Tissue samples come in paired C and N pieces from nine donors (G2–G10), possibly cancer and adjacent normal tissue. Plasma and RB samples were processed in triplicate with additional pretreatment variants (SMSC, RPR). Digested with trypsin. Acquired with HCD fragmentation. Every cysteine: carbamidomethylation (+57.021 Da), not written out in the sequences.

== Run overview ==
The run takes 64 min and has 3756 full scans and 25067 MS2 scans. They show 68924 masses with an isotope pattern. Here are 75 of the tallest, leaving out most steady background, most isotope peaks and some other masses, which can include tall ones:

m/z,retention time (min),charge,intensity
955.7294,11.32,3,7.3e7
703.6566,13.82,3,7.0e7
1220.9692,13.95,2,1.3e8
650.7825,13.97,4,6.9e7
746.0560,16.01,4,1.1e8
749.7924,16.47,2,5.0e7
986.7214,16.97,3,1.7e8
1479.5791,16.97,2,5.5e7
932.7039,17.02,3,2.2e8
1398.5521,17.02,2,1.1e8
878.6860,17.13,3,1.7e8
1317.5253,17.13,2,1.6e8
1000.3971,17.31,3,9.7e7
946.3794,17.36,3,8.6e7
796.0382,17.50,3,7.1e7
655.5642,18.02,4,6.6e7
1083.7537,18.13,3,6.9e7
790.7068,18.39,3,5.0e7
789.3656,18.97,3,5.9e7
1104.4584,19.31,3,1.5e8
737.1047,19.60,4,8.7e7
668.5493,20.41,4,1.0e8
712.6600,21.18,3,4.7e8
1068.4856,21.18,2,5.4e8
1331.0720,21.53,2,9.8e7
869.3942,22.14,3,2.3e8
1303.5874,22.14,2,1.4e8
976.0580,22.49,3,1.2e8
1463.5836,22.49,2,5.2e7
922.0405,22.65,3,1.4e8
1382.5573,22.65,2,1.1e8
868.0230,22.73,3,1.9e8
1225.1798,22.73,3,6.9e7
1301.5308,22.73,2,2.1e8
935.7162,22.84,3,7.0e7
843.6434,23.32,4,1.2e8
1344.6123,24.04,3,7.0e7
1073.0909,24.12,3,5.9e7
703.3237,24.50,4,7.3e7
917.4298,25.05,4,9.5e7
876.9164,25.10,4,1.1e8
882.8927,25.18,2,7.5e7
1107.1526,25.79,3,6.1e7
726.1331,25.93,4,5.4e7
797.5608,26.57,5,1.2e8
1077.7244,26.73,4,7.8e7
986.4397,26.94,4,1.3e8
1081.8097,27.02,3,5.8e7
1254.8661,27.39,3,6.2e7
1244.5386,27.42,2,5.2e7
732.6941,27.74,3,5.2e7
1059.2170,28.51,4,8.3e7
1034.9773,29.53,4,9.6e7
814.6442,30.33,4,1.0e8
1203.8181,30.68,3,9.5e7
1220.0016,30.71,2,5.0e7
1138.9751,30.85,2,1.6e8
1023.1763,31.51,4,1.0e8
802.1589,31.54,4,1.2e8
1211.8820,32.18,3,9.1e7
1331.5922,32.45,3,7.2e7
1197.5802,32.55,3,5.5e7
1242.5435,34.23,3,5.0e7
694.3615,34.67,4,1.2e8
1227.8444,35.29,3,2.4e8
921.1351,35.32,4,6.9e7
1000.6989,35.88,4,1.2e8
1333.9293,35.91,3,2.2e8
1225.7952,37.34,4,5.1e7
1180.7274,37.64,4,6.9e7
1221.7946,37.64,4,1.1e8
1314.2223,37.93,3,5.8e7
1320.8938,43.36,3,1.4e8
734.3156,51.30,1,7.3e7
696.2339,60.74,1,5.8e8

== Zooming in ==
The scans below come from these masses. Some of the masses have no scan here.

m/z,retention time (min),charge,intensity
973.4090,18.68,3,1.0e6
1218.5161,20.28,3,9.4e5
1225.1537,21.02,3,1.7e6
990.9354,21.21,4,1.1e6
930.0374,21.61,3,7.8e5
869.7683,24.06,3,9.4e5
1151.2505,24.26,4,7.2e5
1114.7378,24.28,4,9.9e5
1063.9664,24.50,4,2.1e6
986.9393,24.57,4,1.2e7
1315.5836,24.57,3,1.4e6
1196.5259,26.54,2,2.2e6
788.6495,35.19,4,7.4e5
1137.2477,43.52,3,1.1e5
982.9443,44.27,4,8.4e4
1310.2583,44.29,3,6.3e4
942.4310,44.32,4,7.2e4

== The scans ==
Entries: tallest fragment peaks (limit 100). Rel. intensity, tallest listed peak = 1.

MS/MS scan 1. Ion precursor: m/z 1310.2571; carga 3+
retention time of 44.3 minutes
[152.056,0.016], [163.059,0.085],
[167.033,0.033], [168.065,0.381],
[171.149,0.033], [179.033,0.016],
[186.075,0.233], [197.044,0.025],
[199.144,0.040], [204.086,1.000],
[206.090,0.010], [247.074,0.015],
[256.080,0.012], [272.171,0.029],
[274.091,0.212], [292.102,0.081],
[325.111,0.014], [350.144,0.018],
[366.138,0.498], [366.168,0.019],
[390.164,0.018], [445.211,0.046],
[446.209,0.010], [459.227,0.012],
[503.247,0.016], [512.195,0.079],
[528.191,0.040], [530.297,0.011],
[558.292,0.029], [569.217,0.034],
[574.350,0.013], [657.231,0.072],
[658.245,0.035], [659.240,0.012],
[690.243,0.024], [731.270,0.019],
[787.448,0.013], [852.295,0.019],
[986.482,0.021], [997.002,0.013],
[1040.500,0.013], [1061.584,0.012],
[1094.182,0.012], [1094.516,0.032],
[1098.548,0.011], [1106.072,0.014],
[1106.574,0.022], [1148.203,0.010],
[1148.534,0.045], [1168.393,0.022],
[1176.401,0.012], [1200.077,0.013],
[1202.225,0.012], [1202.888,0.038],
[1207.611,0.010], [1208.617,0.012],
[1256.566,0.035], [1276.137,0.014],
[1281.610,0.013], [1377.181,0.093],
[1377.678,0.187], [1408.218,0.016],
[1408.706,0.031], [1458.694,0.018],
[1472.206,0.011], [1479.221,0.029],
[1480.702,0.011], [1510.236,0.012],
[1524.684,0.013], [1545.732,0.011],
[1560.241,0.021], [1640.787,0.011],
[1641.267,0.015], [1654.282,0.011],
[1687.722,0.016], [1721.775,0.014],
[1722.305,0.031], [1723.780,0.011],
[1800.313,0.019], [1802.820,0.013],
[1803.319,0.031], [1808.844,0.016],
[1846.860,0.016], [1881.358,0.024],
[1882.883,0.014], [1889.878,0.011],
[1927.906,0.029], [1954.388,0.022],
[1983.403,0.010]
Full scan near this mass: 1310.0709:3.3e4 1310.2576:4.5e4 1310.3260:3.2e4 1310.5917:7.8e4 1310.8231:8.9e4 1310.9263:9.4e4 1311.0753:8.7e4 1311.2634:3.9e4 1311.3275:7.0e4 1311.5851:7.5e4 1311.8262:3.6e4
Peptide: VVMDIPYELWNETSAEVADLKK, glycosylated (about 1378 Da of glycan, composition uncertain) 90%
Peak identities:
204.086,HexNAc oxonium
366.138,HexHexNAc oxonium
168.065,HexNAc-2H2O oxonium
186.075,HexNAc-H2O oxonium
1377.678,Y1 2+ isotope
1377.181,Y1 2+
445.211,b4
528.191,Hex2HexNAc oxonium
199.144,b2
171.149,a2
1094.516,Y4 3+ isotope
558.292,b5
390.164,PYE internal
503.247,IPYE internal
247.074,MD internal
1721.775,Y5 2+
997.002,y17 2+
574.350,y5
459.227,VMDI internal
1094.182,Y4 3+
1061.584,y10
530.297,a5
1640.787,Y4 2+
1148.203,Y5 3+

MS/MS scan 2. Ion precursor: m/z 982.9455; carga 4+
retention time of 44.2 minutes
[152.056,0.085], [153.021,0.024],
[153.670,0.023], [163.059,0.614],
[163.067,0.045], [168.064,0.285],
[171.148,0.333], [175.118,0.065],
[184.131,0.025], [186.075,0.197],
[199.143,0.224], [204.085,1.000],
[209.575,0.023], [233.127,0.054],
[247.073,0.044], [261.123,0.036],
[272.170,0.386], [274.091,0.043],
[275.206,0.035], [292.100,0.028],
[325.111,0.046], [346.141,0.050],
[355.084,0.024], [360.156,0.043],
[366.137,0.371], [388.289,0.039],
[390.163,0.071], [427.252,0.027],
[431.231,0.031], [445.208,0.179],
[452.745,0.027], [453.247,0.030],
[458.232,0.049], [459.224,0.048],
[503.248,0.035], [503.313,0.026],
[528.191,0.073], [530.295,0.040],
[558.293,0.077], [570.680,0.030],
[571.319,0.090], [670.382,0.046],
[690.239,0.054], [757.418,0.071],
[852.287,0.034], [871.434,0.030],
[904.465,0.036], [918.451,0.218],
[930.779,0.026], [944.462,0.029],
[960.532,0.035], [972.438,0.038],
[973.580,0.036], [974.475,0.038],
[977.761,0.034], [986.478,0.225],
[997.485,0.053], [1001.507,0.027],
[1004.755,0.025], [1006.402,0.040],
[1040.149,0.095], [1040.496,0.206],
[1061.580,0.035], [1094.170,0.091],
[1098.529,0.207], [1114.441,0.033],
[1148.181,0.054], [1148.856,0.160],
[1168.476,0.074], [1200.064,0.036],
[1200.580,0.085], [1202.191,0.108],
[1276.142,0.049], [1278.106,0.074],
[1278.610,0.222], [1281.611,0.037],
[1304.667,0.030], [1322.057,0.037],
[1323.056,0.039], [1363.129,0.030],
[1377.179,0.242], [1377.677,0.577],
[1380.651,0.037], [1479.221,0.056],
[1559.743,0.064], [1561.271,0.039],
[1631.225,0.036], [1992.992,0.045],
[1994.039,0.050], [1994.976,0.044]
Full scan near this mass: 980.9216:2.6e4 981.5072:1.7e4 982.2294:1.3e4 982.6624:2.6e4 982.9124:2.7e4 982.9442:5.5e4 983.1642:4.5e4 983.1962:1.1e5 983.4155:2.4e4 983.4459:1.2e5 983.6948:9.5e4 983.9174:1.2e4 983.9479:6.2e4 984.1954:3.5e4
Peptide: VVMDIPYELWNETSAEVADLKK, glycosylated (about 1378 Da of glycan, composition uncertain) 90%
Peak identities:
204.085,HexNAc oxonium
1377.677,Y1 2+ isotope
366.137,HexHexNAc oxonium
171.148,a2
168.064,HexNAc-2H2O oxonium
1377.179,Y1 2+
199.143,b2
918.451,Y1 3+
186.075,HexNAc-H2O oxonium
445.208,b4
1040.149,Y3 3+
1094.170,Y4 3+
558.293,b5
528.191,Hex2HexNAc oxonium
390.163,PYE internal
1559.743,Y3 2+
233.127,PY-CO internal
346.141,VMD internal
459.224,VMDI internal
1992.992,y17
247.073,MD internal
360.156,MDI internal
530.295,a5
388.289,y3
261.123,PY internal
1061.580,y10
275.206,y2
960.532,y9
503.248,IPYE internal
1304.667,y12
503.313,y4

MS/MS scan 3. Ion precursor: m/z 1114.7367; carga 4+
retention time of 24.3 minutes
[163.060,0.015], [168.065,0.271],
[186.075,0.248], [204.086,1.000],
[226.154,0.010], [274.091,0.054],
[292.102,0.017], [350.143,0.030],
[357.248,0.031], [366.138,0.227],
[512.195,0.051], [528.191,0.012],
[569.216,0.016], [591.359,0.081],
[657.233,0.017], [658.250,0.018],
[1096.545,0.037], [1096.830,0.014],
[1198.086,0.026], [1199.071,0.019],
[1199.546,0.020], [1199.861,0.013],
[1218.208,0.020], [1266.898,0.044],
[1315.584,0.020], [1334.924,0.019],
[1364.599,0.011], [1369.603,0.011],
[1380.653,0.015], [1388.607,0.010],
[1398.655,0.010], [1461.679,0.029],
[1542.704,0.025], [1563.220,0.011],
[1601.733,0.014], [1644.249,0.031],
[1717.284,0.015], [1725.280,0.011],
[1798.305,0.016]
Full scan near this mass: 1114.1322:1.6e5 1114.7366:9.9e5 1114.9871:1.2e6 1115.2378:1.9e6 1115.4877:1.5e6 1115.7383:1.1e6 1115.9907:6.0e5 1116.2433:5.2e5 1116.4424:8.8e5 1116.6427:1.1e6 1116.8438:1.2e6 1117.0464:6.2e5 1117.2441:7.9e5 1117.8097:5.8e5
Peptide: no reliable match

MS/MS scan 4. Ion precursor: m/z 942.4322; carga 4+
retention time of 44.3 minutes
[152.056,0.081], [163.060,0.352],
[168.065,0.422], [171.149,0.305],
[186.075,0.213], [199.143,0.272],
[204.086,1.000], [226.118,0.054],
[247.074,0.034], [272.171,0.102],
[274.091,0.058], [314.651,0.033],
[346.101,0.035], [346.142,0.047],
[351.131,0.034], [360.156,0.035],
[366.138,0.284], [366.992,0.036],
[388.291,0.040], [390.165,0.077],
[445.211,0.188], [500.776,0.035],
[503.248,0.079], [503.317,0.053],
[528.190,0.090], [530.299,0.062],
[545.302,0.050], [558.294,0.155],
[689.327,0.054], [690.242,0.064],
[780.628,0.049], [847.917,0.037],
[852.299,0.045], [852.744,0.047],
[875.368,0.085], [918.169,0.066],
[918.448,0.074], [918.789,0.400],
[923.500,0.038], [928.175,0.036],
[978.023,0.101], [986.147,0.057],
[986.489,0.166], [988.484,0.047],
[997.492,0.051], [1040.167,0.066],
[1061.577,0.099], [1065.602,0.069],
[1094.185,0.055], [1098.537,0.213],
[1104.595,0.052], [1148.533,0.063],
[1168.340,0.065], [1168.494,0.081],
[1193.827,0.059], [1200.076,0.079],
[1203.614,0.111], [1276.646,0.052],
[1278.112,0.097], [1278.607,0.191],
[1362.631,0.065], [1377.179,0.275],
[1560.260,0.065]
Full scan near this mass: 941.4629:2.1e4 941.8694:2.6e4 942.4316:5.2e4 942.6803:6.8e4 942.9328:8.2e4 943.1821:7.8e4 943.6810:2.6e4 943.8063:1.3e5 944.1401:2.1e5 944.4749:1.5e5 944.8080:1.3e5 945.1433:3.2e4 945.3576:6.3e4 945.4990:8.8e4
Peptide: VVMDIPYELWN[Glycan:HexNAc2Hex5]ETSAEVADLKK 90%
Peak identities:
204.086,HexNAc oxonium
168.065,HexNAc-2H2O oxonium
171.149,a2
366.138,HexHexNAc oxonium
1377.179,Y1 2+
199.143,b2
186.075,HexNAc-H2O oxonium
445.211,b4
986.489,Y2 3+ isotope
558.294,b5
1061.577,y10
528.190,Hex2HexNAc oxonium
503.248,IPYE internal
390.165,PYE internal
918.448,Y1 3+
1040.167,Y3 3+
530.299,a5
986.147,Y2 3+
1094.185,Y4 3+
689.327,PYELW internal
503.317,y4
988.484,y17-NH3 2+
346.142,VMD internal
388.291,y3
360.156,MDI internal
247.074,MD internal

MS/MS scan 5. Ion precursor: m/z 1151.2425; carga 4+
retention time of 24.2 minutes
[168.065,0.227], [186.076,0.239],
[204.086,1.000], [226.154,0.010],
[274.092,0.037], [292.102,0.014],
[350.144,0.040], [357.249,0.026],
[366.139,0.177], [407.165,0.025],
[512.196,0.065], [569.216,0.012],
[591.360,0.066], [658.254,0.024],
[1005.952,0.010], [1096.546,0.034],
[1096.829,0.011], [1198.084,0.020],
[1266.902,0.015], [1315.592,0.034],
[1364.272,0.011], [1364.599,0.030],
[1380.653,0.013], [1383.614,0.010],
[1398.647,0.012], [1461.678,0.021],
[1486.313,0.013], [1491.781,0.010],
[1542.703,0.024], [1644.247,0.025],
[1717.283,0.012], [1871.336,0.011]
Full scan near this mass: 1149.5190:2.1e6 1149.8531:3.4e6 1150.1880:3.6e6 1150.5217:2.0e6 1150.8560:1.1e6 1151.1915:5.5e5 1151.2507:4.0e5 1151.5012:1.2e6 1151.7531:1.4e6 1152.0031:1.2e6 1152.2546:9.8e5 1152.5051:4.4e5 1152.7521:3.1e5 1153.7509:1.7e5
Peptide: no reliable match

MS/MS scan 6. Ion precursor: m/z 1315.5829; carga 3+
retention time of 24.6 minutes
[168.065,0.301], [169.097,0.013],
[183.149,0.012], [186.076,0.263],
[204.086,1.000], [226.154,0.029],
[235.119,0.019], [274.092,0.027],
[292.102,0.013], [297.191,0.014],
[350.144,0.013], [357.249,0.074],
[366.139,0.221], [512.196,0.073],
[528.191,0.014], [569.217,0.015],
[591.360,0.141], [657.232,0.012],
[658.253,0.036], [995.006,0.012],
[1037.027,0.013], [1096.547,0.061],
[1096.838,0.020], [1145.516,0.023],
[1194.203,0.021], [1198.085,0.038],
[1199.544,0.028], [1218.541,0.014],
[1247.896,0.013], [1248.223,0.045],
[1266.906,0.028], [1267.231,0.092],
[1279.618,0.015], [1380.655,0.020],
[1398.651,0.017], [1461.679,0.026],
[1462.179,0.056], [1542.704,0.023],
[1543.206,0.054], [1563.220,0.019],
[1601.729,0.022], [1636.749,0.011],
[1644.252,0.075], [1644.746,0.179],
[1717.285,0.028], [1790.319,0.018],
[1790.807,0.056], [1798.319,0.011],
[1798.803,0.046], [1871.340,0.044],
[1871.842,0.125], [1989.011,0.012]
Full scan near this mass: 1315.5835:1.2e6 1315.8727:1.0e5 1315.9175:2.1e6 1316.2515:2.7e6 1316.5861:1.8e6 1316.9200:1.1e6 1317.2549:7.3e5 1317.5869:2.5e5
Peptide: APKPVEMVENSTDPHPIK plus an N-glycan near 1956 Da; its composition is open 90%
Peak identities:
204.086,HexNAc oxonium
168.065,HexNAc-2H2O oxonium
186.076,HexNAc-H2O oxonium
366.139,HexHexNAc oxonium
591.360,y5
357.249,y3
512.196,HexHexNAcFuc oxonium
1096.547,Y1 2+
1198.085,Y2 2+
226.154,PK internal
1380.655,b13-H2O
235.119,PH internal
1398.651,b13
297.191,b3
528.191,Hex2HexNAc oxonium
169.097,b2
350.144,DPH internal
1989.011,Y0
995.006,Y0 2+

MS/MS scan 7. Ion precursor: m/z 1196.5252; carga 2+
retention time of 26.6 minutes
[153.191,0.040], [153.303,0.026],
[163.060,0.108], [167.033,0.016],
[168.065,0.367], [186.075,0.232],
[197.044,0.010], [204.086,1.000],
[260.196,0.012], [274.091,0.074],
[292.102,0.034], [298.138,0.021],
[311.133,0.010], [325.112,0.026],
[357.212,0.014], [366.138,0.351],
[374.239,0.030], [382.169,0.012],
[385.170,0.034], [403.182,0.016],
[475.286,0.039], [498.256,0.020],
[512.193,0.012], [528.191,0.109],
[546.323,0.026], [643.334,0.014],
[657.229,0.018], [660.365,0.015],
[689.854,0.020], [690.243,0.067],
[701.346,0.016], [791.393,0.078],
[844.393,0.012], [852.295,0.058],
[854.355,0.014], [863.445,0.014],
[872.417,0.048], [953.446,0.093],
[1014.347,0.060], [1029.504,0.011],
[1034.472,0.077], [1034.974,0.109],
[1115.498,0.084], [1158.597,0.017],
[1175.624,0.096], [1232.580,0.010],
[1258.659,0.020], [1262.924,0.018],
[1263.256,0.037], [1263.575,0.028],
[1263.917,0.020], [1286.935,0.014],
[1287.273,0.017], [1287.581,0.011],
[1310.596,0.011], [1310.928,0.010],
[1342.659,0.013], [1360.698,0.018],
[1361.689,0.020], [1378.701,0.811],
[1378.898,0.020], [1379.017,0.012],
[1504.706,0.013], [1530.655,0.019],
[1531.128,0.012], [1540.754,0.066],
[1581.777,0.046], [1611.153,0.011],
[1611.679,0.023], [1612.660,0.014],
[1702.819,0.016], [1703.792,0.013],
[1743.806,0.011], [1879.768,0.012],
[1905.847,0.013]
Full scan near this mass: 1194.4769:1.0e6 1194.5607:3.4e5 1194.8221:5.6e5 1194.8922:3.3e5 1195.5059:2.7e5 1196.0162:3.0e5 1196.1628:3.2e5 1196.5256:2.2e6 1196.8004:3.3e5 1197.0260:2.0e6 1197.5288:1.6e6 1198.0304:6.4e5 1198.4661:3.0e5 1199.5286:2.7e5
Peptide: DSLSINATNIK plus an N-glycan near 1216 Da; its composition is open 90%
Peak identities:
204.086,HexNAc oxonium
1378.701,Y1
168.065,HexNAc-2H2O oxonium
366.138,HexHexNAc oxonium
186.075,HexNAc-H2O oxonium
528.191,Hex2HexNAc oxonium
1034.974,Y5 2+ isotope
1175.624,Y0
953.446,Y4 2+
791.393,Y2 2+
1034.472,Y5 2+
872.417,Y3 2+
1581.777,Y2
475.286,y4
385.170,b4-H2O
374.239,y3
546.323,y5
298.138,b3-H2O
689.854,Y1 2+
498.256,b5-H2O
403.182,b4
701.346,b7
660.365,y6
357.212,y3-NH3
643.334,y6-NH3
260.196,y2

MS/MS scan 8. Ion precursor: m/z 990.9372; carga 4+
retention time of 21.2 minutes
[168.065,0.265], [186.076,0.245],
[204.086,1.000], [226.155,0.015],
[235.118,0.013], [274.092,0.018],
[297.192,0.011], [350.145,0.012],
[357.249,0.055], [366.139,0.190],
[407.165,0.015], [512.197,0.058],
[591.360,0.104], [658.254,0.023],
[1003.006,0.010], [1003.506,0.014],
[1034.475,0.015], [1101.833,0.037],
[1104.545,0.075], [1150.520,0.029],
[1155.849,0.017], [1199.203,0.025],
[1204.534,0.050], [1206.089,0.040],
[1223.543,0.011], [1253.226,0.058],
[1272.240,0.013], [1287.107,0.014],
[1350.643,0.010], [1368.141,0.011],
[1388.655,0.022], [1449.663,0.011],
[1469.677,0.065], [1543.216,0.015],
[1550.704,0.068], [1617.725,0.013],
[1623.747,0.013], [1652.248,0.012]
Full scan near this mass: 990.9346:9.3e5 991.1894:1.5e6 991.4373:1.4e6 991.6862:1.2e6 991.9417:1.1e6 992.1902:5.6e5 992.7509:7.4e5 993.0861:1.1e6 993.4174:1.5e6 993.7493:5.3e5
Peptide: none found

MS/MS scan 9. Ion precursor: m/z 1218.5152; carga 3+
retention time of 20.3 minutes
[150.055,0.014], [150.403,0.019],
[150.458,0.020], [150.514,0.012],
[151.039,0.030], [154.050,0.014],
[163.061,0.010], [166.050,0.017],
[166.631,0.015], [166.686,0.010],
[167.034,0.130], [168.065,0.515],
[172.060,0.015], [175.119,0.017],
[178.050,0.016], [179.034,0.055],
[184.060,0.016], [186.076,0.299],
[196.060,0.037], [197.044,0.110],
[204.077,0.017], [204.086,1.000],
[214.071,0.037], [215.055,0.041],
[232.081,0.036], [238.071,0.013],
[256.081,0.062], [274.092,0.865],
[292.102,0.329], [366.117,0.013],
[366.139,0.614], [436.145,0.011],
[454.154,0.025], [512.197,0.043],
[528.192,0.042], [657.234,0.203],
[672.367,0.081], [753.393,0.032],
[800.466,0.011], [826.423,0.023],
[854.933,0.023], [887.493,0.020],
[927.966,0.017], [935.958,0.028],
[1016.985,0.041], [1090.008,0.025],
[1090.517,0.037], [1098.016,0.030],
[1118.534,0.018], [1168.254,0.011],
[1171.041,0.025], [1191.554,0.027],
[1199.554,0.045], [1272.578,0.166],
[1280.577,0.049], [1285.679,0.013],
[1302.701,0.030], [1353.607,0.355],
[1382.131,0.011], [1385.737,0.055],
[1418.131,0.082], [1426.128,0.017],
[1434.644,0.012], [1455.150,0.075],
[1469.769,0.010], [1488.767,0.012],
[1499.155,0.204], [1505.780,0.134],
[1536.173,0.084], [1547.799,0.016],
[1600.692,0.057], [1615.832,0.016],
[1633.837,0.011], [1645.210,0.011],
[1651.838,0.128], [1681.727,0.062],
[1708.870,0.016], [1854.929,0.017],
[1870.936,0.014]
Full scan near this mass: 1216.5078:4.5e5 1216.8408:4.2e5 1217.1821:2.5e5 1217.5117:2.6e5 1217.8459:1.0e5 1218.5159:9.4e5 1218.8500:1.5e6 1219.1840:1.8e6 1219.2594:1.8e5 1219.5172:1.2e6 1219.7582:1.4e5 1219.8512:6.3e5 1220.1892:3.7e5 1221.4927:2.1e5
Peptide: TSN[Glycan:HexNAc4Hex5Fuc1NeuAc2]ISKPGTLER 90%
Peak identities:
204.086,HexNAc oxonium
274.092,NeuAc-H2O oxonium
366.139,HexHexNAc oxonium
168.065,HexNAc-2H2O oxonium
292.102,NeuAc oxonium
186.076,HexNAc-H2O oxonium
657.234,HexHexNAcNeuAc oxonium
1505.780,Y1
1651.838,Y1+Fuc
672.367,y6
512.197,HexHexNAcFuc oxonium
528.192,Hex2HexNAc oxonium
1016.985,Y4 2+
753.393,Y1 2+
1302.701,Y0
1098.016,Y5 2+
935.958,Y3 2+
826.423,Y1+Fuc 2+
854.933,Y2 2+
887.493,y8
175.119,y1
927.966,Y2+Fuc 2+
1854.929,Y2+Fuc
1708.870,Y2
1870.936,Y3
800.466,y7

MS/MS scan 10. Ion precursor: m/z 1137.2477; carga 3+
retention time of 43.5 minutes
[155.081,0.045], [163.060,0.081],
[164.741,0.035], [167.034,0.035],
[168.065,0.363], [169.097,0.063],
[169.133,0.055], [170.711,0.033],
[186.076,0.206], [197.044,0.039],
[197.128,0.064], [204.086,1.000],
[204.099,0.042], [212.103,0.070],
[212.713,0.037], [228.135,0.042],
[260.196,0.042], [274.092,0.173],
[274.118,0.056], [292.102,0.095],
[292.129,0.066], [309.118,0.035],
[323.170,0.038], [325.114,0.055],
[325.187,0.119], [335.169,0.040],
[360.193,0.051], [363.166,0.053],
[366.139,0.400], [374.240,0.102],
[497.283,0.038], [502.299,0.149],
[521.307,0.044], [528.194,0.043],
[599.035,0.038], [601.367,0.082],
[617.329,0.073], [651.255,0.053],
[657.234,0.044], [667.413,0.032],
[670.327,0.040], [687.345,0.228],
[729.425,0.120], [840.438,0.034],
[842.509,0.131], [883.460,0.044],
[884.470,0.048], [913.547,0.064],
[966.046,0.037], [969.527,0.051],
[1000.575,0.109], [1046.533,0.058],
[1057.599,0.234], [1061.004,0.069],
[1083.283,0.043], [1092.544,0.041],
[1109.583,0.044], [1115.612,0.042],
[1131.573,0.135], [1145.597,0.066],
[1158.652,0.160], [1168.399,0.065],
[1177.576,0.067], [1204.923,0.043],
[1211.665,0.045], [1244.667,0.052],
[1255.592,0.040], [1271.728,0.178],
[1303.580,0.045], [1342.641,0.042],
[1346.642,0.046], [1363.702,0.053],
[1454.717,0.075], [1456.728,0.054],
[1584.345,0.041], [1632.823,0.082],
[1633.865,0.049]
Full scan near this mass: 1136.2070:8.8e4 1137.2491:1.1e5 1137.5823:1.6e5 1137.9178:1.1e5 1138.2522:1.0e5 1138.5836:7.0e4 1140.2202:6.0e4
Peptide: FSGAPNLPVYVVDCSSSGTSILTGSAIQVQNIK 99%
Peak identities:
1057.599,y10
687.345,b7
1271.728,y12
1158.652,y11
502.299,y4
1131.573,prec-NH3 3+
842.509,y7
729.425,y6
325.187,PNL internal
1000.575,y9
374.240,y3
601.367,y5
292.129,b3
1145.597,b11
913.547,y8
1046.533,b10
274.118,b3-H2O
363.166,b4
1244.667,b12
360.193,PVY internal
884.470,b9 isotope
521.307,PNLPV internal
883.460,b9
260.196,y2
335.169,a4

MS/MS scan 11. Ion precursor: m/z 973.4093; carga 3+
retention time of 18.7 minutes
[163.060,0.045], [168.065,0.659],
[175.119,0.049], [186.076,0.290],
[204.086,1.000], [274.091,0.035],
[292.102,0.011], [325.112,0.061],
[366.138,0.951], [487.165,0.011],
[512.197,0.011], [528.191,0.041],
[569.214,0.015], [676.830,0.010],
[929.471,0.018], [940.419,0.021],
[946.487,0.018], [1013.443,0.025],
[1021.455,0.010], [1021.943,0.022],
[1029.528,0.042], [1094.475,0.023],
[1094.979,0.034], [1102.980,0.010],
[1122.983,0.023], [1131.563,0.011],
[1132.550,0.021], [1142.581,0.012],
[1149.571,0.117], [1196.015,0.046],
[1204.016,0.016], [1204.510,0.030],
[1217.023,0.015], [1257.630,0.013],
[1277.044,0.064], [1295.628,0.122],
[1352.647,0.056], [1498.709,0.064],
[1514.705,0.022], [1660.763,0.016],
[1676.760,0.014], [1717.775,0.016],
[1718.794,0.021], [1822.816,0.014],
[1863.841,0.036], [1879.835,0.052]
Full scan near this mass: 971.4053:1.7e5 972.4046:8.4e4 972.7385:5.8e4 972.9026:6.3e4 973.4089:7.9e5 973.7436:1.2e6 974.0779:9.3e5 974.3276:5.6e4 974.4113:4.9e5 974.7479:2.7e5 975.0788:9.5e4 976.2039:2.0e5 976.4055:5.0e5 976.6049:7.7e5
Peptide: unidentified

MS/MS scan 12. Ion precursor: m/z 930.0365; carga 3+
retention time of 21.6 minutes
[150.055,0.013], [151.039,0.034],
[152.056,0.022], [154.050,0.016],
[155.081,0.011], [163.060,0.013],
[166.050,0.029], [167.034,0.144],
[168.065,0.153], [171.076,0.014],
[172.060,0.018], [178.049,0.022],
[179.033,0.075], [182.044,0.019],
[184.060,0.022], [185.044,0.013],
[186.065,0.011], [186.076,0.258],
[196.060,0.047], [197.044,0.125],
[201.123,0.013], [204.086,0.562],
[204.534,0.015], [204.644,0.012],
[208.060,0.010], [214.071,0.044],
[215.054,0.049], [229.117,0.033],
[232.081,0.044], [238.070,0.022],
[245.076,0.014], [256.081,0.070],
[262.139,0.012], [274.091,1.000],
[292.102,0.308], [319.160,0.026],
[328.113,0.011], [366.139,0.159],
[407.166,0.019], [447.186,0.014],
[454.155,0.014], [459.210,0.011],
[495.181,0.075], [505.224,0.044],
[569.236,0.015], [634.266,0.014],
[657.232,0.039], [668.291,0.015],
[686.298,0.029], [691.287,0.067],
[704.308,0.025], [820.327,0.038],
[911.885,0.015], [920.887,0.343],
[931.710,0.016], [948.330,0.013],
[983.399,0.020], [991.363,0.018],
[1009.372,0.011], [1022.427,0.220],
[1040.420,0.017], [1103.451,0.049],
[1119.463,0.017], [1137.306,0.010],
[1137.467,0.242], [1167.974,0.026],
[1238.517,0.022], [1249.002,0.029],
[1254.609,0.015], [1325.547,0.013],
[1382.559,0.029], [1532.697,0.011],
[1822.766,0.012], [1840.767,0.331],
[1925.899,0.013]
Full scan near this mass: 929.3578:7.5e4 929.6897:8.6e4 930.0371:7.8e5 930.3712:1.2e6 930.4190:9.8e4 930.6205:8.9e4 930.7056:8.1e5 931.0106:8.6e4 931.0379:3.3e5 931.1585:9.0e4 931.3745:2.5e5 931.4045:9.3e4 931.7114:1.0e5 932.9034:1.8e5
Peptide: IDETGSTPGYEGEGEGDK, carrying O-linked sugar of composition HexNAc1Hex1NeuAc2 (+947.323 Da) at an undetermined site 90%
Peak identities:
274.091,NeuAc-H2O oxonium
204.086,HexNAc oxonium
920.887,Y0 2+
1840.767,Y0
292.102,NeuAc oxonium
186.076,HexNAc-H2O oxonium
1137.467,y11
1022.427,Y1 2+
366.139,HexHexNAc oxonium
168.065,HexNAc-2H2O oxonium
691.287,y7
505.224,y5
657.232,HexHexNAcNeuAc oxonium
820.327,y8
229.117,b2
1382.559,y14
686.298,b7-H2O
319.160,y3
704.308,b7
1238.517,y12
983.399,y9
1040.420,y10
1119.463,y11-H2O
569.236,y11 2+
447.186,PGYE internal
634.266,y6
245.076,DE internal
201.123,a2
1325.547,y13
262.139,y2
459.210,b4
155.081,PG internal

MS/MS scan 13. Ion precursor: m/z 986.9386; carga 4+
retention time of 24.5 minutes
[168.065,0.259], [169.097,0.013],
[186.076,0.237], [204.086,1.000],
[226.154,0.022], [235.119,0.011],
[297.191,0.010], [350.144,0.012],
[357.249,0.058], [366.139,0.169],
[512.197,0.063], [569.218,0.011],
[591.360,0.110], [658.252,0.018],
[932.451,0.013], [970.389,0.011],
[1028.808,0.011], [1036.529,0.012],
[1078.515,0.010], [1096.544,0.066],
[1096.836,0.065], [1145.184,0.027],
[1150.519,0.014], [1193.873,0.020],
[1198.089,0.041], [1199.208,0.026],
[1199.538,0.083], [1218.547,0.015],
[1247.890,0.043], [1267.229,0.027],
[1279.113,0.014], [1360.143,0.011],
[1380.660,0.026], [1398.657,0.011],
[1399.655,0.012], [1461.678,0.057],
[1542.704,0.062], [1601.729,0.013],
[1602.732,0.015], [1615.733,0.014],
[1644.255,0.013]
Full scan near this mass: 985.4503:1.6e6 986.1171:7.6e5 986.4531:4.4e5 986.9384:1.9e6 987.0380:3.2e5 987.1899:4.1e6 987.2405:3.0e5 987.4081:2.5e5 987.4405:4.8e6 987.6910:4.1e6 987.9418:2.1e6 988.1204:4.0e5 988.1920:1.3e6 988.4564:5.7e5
Peptide: APKPVEMVENSTDPHPIK carrying about 1956 Da of N-glycan of unsettled composition 90%
Peak identities:
204.086,HexNAc oxonium
168.065,HexNAc-2H2O oxonium
186.076,HexNAc-H2O oxonium
366.139,HexHexNAc oxonium
591.360,y5
1096.544,Y1 2+
512.197,HexHexNAcFuc oxonium
357.249,y3
1198.089,Y2 2+
226.154,PK internal
1279.113,Y3 2+
1615.733,b15-NH3
169.097,b2
1399.655,b13 isotope
350.144,DPH internal
1398.657,b13
235.119,PH internal
1360.143,Y4 2+
297.191,b3
1078.515,b10-NH3

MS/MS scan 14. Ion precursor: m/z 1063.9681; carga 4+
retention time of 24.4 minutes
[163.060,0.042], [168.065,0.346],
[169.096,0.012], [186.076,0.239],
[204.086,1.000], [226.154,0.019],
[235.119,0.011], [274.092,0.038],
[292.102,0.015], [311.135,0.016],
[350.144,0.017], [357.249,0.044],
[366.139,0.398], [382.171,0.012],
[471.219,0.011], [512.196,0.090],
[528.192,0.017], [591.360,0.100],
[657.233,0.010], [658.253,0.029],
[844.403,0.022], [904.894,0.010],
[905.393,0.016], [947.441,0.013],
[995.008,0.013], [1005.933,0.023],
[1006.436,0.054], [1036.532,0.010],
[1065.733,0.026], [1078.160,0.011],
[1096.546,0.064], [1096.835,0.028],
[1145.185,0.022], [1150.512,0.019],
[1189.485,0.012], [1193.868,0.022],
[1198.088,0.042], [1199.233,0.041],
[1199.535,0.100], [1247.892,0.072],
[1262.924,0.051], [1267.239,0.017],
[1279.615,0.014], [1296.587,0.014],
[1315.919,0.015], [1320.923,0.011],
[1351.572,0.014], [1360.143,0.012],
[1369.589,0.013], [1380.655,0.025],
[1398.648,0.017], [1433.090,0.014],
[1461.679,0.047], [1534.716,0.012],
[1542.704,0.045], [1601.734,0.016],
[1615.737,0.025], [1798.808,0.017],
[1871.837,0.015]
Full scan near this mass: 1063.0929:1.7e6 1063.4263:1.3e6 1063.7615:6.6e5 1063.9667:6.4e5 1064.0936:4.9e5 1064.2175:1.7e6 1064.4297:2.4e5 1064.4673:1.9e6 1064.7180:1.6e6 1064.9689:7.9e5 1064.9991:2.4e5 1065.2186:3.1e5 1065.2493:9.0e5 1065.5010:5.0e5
Peptide: none found

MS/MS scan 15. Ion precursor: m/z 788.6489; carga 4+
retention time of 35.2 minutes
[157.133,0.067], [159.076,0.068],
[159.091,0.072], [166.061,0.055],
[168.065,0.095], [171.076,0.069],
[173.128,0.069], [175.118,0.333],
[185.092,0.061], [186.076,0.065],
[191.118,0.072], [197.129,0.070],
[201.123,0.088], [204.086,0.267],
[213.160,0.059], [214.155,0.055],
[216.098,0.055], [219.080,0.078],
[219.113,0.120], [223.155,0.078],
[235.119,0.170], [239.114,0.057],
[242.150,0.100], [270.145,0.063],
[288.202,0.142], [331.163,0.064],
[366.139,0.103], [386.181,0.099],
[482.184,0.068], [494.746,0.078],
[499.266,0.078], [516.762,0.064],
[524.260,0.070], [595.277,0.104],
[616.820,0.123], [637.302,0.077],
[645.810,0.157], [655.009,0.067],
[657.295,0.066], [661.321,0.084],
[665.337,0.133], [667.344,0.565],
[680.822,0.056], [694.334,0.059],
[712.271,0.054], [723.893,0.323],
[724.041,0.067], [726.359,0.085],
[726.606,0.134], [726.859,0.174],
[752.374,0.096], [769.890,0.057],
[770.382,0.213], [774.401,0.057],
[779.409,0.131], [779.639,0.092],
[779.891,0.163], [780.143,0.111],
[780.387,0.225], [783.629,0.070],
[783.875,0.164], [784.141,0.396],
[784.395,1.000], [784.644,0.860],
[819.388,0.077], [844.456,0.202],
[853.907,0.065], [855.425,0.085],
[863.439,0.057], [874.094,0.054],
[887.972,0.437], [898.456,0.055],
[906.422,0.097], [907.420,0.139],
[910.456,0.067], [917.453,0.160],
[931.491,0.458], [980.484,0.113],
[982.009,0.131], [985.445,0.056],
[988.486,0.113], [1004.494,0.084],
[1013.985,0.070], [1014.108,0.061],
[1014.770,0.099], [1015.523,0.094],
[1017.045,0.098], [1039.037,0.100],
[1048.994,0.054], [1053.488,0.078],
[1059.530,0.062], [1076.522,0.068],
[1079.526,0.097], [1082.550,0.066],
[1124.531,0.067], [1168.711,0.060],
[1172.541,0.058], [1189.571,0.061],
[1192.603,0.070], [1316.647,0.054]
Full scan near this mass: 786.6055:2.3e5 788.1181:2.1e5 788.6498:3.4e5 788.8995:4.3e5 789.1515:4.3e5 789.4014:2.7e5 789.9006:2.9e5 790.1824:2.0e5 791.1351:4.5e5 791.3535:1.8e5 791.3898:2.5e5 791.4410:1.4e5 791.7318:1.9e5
Peptide: FAAEHTIFASNTSSLQITSIANATTRQDR 99%
Peak identities:
784.395,prec-NH3 4+
784.644,prec-NH3 4+ isotope
667.344,y12 2+
931.491,y17 2+
887.972,y16 2+
784.141,prec-H2O 4+
175.118,y1
723.893,y13 2+
770.382,b7
844.456,y15 2+
917.453,b8
645.810,b12 2+
779.409,y14-NH3 2+
982.009,y18 2+
616.820,y11 2+
219.113,b2
988.486,b9
595.277,b11 2+
242.150,LQ internal
1039.037,y19 2+
752.374,b7-H2O
201.123,SL internal
494.746,b9 2+
499.266,HTIF internal
637.302,b12-NH3 2+
191.118,a2
173.128,SL-CO internal
159.076,AS internal
655.009,y18 3+
657.295,b6
1082.550,y20 2+
516.762,y9 2+
1189.571,b11
1172.541,b11-NH3
239.114,HT internal
216.098,NT internal
214.155,LQ-CO internal
1316.647,y12-NH3

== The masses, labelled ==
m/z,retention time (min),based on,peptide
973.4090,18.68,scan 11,unassigned
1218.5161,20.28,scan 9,TSN[Glycan:HexNAc4Hex5Fuc1NeuAc2]ISKPGTLER
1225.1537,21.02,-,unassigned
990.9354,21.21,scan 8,unassigned
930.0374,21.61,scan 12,IDETGSTPGYEGEGEGDK with O-linked sugar of composition HexNAc1Hex1NeuAc2 (+947.323 Da) (unlocalised)
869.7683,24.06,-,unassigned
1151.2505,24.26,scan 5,unassigned
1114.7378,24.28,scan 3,unassigned
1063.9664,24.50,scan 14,unassigned
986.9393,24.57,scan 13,"APKPVEMVENSTDPHPIK with an N-glycan of about 1956 Da, composition not settled"
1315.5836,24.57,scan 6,"APKPVEMVENSTDPHPIK, glycosylated (about 1956 Da of glycan, composition uncertain)"
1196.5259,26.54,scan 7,"DSLSINATNIK with an N-glycan of about 1216 Da, composition not settled"
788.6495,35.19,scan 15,FAAEHTIFASNTSSLQITSIANATTRQDR
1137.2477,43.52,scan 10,FSGAPNLPVYVVDCSSSGTSILTGSAIQVQNIK
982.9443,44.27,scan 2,"VVMDIPYELWNETSAEVADLKK with an N-glycan of about 1378 Da, composition not settled"
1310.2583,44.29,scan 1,"VVMDIPYELWNETSAEVADLKK, glycosylated (about 1378 Da of glycan, composition uncertain)"
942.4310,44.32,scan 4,VVMDIPYELWN[Glycan:HexNAc2Hex5]ETSAEVADLKK